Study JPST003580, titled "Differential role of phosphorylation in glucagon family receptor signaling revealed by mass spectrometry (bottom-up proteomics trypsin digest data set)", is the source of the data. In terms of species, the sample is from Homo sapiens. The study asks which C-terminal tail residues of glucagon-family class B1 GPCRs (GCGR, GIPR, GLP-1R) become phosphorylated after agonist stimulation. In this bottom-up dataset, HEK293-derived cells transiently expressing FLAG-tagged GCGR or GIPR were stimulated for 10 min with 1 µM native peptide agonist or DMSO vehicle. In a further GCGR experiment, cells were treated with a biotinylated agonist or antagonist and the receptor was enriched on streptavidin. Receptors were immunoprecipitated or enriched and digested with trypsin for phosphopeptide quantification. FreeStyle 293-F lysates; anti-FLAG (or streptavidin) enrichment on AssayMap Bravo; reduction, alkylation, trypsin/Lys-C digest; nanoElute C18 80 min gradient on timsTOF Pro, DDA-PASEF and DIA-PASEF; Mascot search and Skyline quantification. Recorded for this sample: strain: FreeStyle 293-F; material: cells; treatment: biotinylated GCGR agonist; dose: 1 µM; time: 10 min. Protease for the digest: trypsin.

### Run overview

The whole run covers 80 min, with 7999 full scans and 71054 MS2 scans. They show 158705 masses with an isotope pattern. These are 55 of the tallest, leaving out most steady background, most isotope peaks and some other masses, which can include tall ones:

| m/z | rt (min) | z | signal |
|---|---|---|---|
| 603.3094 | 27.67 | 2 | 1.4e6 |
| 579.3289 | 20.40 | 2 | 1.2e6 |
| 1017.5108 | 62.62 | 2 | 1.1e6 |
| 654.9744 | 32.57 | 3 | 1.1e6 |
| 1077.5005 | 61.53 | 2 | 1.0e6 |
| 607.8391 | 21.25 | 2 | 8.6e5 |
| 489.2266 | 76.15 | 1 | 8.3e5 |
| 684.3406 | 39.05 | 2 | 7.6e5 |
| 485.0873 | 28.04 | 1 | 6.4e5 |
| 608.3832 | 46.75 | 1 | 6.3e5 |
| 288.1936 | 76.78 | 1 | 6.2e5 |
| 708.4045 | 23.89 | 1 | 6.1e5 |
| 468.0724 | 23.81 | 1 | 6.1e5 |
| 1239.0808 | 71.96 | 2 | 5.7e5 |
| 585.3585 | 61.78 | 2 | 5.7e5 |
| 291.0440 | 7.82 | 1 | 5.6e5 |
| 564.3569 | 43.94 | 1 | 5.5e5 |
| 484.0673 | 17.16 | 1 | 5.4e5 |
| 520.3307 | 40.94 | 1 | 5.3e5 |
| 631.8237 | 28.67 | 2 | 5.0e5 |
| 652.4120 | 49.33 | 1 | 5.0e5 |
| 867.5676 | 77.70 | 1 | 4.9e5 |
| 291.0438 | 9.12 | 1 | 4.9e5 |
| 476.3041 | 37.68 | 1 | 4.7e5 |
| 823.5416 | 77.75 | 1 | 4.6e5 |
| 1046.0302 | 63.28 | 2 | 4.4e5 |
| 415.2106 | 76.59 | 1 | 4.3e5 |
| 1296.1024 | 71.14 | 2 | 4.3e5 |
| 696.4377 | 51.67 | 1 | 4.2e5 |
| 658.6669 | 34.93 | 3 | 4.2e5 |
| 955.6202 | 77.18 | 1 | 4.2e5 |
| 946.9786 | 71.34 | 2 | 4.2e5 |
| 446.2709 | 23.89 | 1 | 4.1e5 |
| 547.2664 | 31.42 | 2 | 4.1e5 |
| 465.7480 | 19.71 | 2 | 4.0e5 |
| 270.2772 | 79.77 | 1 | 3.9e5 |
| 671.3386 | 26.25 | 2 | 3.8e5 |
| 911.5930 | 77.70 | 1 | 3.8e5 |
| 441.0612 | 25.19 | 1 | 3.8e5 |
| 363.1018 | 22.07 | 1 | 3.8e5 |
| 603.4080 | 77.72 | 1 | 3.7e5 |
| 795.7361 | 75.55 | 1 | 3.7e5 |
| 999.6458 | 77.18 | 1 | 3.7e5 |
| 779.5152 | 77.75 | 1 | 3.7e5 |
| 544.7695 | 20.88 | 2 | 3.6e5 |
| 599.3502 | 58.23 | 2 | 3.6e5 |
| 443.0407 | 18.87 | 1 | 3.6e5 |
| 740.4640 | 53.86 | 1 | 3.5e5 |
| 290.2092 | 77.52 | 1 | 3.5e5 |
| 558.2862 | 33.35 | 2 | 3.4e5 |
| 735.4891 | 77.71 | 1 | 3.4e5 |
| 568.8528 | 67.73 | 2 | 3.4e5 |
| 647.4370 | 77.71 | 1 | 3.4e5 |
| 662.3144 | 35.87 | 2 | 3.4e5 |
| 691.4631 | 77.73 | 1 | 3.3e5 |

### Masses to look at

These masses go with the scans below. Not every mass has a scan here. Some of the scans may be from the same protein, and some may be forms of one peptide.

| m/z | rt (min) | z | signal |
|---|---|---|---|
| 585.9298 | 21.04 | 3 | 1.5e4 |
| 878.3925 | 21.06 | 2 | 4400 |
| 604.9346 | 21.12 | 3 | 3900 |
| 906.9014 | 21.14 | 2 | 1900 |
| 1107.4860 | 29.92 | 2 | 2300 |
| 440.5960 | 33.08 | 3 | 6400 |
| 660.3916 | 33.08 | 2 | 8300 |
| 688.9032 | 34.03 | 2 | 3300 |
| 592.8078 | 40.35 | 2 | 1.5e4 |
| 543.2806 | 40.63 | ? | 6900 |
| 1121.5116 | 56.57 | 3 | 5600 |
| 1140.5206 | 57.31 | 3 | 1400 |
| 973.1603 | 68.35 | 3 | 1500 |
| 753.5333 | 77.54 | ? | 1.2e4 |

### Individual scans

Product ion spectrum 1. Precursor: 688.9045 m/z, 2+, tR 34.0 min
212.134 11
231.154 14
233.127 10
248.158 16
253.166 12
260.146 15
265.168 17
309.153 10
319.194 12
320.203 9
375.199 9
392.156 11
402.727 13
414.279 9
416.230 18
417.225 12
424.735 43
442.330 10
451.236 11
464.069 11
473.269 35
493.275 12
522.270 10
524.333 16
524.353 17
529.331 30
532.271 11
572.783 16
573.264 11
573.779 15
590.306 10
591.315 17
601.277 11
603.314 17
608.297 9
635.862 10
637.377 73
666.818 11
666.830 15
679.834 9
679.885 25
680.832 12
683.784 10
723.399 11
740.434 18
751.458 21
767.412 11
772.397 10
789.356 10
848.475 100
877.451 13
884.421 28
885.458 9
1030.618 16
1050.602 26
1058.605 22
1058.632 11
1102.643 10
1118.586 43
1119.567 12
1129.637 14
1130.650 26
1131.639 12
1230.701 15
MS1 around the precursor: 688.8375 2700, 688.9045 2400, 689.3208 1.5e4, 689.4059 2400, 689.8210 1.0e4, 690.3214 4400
Matched peaks:
248.158 y2 +TK
319.194 y3 +A
529.331 y5 +PL
740.434 y7 +PN
1050.602 y10 +PVN
637.377 b5
848.475 b7 +PN
424.735 b7++
473.269 b8++ +P
1058.605 b9 +L
1129.637 b10 +A
1230.701 b11 +T
414.279 y4-H2O
723.399 y7-NH3
416.230 b7-NH3++
1030.618 a9
309.153 internal PNP
493.275 internal PNPLA
Potential peptides:
1. (+57.02)-LRPVNPNPLATK: 50%

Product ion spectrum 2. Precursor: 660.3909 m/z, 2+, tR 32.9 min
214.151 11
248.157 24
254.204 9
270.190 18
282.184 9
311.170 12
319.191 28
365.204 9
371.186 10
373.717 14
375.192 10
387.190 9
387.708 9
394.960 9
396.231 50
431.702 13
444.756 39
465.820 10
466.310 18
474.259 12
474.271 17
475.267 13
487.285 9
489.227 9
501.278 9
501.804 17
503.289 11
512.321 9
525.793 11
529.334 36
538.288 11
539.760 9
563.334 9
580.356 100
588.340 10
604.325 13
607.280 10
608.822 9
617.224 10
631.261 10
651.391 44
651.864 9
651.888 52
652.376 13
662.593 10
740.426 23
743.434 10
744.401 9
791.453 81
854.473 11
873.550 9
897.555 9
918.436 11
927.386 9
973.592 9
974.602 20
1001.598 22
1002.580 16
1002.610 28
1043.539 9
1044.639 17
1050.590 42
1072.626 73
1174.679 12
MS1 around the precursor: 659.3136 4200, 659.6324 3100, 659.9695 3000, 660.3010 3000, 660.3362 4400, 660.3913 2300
Matched peaks:
248.157 y2 +TK
319.191 y3 +A
529.334 y5 +PL
740.426 y7 +PN
854.473 y8 +N
1050.590 y10 +PV
525.793 y10++
270.190 b2 +LR
466.310 b4 +PV
580.356 b5 +N
791.453 b7 +PN
396.231 b7++
444.756 b8++ +P
1001.598 b9 +L
1072.626 b10 +A
563.334 b5-NH3
973.592 a9
651.391 prec-H2O++
651.888 prec-NH3++
282.184 internal PLA
311.170 internal PVN
Potential peptides:
1. LRPVNPNPLATK: 99%

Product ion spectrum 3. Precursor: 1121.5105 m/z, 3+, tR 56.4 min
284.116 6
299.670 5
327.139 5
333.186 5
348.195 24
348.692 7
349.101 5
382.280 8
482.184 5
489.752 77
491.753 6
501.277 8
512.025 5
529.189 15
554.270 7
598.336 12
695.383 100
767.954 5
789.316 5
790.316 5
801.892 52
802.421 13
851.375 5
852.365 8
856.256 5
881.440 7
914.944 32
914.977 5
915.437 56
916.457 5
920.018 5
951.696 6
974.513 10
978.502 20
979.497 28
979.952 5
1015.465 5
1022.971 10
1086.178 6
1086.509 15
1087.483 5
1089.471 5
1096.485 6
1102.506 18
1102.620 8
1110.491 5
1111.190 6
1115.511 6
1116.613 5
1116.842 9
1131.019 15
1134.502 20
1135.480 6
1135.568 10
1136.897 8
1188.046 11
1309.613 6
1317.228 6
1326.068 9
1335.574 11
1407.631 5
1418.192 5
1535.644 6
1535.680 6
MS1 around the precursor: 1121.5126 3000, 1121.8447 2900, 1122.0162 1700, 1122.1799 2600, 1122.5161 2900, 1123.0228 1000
Matched peaks:
333.186 y3 +SAR
501.277 y5 +PA
598.336 y6 +P
299.670 y6++
695.383 y7 +P
348.195 y7++
881.440 y9 +GE
978.502 y10 +P
489.752 y10++
554.270 y11++ +E
1309.613 y13 +DS
801.892 y16++ +PPV
914.944 y18++ +PE
1022.971 y20++ +SE
1131.019 y22++ +DT
529.189 b5
789.316 b7 +PY
1102.506 b10 +SLL
1115.511 prec-H2O+++
Potential peptides:
1. DPDSNPYSLLDTSEPEPPVDSEPGEPPPASAR: 90%

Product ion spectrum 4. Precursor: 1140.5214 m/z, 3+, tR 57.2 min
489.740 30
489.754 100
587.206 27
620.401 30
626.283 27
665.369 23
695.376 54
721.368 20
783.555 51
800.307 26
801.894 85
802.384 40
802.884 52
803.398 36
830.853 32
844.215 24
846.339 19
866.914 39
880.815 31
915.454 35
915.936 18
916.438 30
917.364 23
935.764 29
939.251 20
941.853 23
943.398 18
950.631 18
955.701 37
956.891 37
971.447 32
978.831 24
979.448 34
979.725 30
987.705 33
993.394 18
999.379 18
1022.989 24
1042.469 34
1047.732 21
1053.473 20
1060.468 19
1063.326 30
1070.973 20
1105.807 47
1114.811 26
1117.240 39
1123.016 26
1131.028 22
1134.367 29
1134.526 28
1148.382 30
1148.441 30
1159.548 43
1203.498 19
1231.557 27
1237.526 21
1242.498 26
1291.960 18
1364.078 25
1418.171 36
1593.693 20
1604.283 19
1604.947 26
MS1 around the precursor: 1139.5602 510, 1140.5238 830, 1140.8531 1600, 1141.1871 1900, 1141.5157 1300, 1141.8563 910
Matched peaks:
695.376 y7
489.754 y10++ +PGE
801.894 y16++
979.448 y19++ +EPE
1022.989 y20++ +S
1131.028 y22++ +DT
846.339 b7
1159.548 b10 +SLL
1134.526 prec-H2O+++
Potential peptides:
1. (+57.02)-DPDSNPYSLLDTSEPEPPVDSEPGEPPPASAR: 30%

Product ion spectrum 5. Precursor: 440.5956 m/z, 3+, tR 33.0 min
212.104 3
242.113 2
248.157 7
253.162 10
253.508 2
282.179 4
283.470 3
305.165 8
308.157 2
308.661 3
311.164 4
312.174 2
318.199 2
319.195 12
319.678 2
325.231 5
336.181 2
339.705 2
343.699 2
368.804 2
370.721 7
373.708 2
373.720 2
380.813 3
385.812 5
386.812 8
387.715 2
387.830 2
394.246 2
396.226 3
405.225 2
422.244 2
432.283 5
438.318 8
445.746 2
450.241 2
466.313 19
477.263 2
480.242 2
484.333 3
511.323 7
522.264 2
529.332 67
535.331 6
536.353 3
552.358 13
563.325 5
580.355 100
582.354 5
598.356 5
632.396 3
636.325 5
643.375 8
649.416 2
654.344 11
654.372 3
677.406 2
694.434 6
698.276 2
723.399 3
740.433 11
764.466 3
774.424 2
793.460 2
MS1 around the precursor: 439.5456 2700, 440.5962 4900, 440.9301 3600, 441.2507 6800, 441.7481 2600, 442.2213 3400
The same neutral mass as scan 2, at another charge and at about the same time. The peaks in common include scan 2's b4, b5, b7++, y2, y3, y5 and y7.
Matched peaks:
248.157 y2 +TK
319.195 y3 +A
432.283 y4 +L
529.332 y5 +P
643.375 y6 +N
740.433 y7 +P
370.721 y7++
466.313 b4
580.355 b5 +N
677.406 b6 +P
396.226 b7++ +N
511.323 y5-H2O
723.399 y7-NH3
253.162 b2-NH3
563.325 b5-NH3
774.424 b7-NH3
387.715 b7-NH3++
438.318 a4
552.358 a5
649.416 a6
212.104 internal NP
282.179 internal PLA
522.264 internal PVNPN
Potential peptides:
1. LRPVNPNPLATK: 99%

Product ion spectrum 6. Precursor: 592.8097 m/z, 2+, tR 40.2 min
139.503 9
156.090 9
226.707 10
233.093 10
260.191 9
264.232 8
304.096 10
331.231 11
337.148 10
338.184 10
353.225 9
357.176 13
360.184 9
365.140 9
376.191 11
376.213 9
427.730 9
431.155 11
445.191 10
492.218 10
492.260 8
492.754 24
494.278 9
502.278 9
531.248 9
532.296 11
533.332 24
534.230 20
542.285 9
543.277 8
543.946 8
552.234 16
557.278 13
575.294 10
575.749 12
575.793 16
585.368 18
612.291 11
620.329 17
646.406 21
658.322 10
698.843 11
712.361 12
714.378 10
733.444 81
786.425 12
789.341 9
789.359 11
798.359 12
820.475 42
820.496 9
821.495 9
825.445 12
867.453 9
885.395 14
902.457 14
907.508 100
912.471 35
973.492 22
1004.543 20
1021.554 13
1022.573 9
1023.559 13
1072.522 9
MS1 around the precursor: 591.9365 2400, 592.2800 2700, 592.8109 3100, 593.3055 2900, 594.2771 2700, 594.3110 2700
Matched peaks:
533.332 y5
646.406 y6 +I
733.444 y7 +S
820.475 y8 +S
907.508 y9 +S
1021.554 y10 +N
365.140 b3 +YNS
1004.543 y10-NH3
502.278 y10-H2O++
337.148 a3
Potential peptides:
1. YNSSSISSVLK: 99%

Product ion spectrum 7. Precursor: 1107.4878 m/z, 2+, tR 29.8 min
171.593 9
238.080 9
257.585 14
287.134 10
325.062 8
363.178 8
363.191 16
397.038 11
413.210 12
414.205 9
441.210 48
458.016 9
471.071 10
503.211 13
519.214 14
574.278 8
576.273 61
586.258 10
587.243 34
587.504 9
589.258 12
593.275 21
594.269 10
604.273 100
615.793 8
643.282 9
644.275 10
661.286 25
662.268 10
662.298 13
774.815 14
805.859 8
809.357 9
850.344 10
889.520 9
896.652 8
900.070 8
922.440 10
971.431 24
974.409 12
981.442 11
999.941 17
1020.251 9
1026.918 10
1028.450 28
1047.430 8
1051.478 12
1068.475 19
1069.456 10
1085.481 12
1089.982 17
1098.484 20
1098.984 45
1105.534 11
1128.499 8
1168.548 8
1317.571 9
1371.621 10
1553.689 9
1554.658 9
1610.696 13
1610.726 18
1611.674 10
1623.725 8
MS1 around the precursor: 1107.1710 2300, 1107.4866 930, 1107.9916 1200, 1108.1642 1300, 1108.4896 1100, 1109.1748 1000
Matched peaks:
363.191 y3 +SEK
593.275 y5 +TE
809.357 y7 +SE
981.442 y9 +TA
1068.475 y10 +S
1553.689 y15
1610.696 y16 +G
805.859 y16++
971.431 y19++ +PAY
999.941 y20++ +G
1028.450 y21++ +G
441.210 b5
604.273 b6 +Y
661.286 b7 +G
1047.430 b11
586.258 b6-H2O
643.282 b7-H2O
1128.499 b12-H2O
1098.484 prec-H2O++
1098.984 prec-NH3++
Potential peptides:
1. (+57.02)-TGGPAYGPSSDVSTASETESEK: 85%

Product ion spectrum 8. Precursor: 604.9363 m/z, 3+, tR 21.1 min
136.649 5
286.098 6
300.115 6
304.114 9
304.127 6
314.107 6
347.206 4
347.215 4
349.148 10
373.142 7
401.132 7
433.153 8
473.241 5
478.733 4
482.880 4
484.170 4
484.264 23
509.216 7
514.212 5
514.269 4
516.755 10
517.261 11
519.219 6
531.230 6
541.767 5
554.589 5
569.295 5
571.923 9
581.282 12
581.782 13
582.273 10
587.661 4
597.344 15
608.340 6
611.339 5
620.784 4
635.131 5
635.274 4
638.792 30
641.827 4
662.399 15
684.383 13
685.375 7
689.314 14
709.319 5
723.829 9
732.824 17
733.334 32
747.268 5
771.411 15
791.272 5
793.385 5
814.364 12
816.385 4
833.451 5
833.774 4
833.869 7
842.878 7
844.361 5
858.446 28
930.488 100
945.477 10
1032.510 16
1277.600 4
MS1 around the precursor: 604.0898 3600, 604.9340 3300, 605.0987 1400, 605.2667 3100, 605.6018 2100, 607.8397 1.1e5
Matched peaks:
347.206 y3 +ATR
484.264 y4 +H
597.344 y5 +L
684.383 y6 +S
771.411 y7 +S
858.446 y8 +S
945.477 y9 +S
473.241 y9++
1032.510 y10 +S
516.755 y10++
581.282 y11++ +E
638.792 y12++ +D
689.314 y13++ +T
732.824 y14++ +S
814.364 y15++ +Y
842.878 y16++ +G
349.148 b3 +(+57.02)-AGY
723.829 y14-H2O++
833.869 y16-H2O++
519.219 b5-H2O
304.114 internal STD
433.153 internal STDE
517.261 y10++ isotope
581.782 y11++ isotope
Potential peptides:
1. (+57.02)-AGYSTDESSSSSLHATR: 85%

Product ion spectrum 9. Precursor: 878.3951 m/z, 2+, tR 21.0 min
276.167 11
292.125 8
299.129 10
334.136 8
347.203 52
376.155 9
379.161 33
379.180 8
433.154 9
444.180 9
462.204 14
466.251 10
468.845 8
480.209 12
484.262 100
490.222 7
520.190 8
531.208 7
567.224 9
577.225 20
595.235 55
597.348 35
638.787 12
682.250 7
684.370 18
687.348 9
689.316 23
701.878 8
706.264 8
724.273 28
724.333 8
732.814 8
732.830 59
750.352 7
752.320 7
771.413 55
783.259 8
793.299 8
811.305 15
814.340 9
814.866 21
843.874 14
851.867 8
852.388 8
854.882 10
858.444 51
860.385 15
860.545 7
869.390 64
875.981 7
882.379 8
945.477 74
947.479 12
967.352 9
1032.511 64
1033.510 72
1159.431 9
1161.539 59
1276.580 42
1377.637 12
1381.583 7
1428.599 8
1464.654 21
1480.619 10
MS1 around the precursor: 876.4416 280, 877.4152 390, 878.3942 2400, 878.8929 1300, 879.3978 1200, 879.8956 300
Against scan 8, the neutral mass is about 57.01 Da lighter. Recurring here: scan 8's y6, y7, y8, y9, y10, y12++, y13++ and y14++.
Matched peaks:
276.167 y2 +TR
347.203 y3 +A
484.262 y4 +H
597.348 y5 +L
684.370 y6 +S
771.413 y7 +S
858.444 y8 +S
945.477 y9 +S
1032.511 y10 +S
1161.539 y11 +E
1276.580 y12 +D
638.787 y12++
1377.637 y13 +T
689.316 y13++
1464.654 y14 +S
732.830 y14++
292.125 b3 +AGY
379.161 b4 +S
480.209 b5 +T
595.235 b6 +D
724.273 b7 +E
811.305 b8 +S
1159.431 b12
1480.619 b15 +LHA
466.251 y4-H2O
462.204 b5-H2O
577.225 b6-H2O
706.264 b7-H2O
793.299 b8-H2O
967.352 b10-H2O
869.390 prec-H2O++
433.154 internal STDE
1033.510 y10 isotope
Potential peptides:
1. AGYSTDESSSSSLHATR: 99%

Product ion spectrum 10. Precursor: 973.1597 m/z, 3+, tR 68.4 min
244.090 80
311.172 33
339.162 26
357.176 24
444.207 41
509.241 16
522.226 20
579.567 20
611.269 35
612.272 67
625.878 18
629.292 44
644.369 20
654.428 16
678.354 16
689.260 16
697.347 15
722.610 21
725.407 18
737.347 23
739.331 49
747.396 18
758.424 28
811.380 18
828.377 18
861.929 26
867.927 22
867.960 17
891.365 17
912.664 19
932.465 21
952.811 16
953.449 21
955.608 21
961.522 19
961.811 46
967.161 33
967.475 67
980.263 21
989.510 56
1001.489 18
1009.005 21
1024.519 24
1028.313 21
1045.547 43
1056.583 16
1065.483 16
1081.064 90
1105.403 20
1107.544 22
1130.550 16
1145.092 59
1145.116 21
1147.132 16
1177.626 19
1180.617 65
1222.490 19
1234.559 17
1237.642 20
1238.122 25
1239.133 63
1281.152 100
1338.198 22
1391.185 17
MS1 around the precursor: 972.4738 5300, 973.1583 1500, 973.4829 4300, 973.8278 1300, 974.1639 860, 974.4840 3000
Matched peaks:
644.369 y5
1177.626 y9
867.960 y13++
932.465 y14++ +E
1045.547 y16++ +LL
1081.064 y17++ +A
1145.092 y18++ +Q
1180.617 y19++ +A
1237.642 y20++ +N
1281.152 y21++ +S
244.090 b2 +EN
357.176 b3 +I
444.207 b4 +S
629.292 b6 +NA
828.377 b8 +QA
1009.005 b17++
339.162 b3-H2O
611.269 b6-H2O
612.272 b6-NH3
739.331 b7-H2O
861.929 b15-H2O++
967.161 prec-H2O+++
967.475 prec-NH3+++
Potential peptides:
1. ENISNAQALLEYH(+57.02)LSYLQEVEQLR: 65%

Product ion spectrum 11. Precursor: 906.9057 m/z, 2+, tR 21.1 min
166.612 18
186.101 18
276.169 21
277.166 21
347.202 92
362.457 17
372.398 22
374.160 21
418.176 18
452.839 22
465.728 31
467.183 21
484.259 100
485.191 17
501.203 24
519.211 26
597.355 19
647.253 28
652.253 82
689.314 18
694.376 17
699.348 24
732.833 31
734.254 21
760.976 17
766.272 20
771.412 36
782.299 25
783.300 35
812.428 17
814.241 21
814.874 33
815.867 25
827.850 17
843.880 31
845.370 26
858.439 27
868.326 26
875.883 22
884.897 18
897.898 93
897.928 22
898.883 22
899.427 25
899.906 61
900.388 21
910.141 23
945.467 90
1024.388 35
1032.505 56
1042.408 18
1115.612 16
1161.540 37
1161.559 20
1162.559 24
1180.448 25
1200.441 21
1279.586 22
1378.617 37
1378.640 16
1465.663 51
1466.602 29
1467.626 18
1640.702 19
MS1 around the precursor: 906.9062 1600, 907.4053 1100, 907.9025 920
Same neutral mass as scan 8, in a different charge state and at about the same time. Shared peaks include that scan's y4, y5, y7, y8, y9, y10, y13++ and y14++.
Matched peaks:
276.169 y2 +TR
347.202 y3 +A
484.259 y4 +H
597.355 y5 +L
771.412 y7 +SS
858.439 y8 +S
945.467 y9 +S
1032.505 y10 +S
1161.559 y11 +E
689.314 y13++ +TD
732.833 y14++ +S
652.253 b6
868.326 b8 +ES
1042.408 b10 +SS
1466.602 b14
418.176 b4-H2O
519.211 b5-H2O
1024.388 b10-H2O
897.898 prec-H2O++
1162.559 y11 isotope
Potential peptides:
1. (+57.02)-AGYSTDESSSSSLHATR: 70%

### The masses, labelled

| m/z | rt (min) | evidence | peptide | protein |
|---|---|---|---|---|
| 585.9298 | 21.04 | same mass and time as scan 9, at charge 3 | AGYSTDESSSSSLHATR | FXR2 |
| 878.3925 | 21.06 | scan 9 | AGYSTDESSSSSLHATR | FXR2 |
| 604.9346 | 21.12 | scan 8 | (+57.02)-AGYSTDESSSSSLHATR | FXR2 |
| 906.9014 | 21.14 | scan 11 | (+57.02)-AGYSTDESSSSSLHATR (uncertain) | FXR2, if the peptide is right |
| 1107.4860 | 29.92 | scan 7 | (+57.02)-TGGPAYGPSSDVSTASETESEK | FXR2 |
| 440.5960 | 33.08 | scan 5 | LRPVNPNPLATK | FXR2 |
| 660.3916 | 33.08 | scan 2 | LRPVNPNPLATK | FXR2 |
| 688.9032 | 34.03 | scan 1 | (+57.02)-LRPVNPNPLATK (uncertain) | FXR2, if the peptide is right |
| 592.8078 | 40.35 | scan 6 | YNSSSISSVLK | FXR2 |
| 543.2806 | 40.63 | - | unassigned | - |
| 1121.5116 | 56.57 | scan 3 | DPDSNPYSLLDTSEPEPPVDSEPGEPPPASAR | FXR2 |
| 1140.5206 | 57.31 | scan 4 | (+57.02)-DPDSNPYSLLDTSEPEPPVDSEPGEPPPASAR (only a guess) | FXR2, if the peptide is right |
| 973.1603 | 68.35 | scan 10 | ENISNAQALLEYH(+57.02)LSYLQEVEQLR (uncertain) | FXR2, if the peptide is right |
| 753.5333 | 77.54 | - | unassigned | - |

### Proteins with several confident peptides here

- Scans 2, 3, 5, 6, 7, 8 and 9: 5 peptides of RNA-binding protein FXR2 (FXR2, P51116). These scans cover residues 122-133, 407-423, 438-459 and 502-544 of its 673 residues. Scans 1, 4, 10 and 11 may belong here too.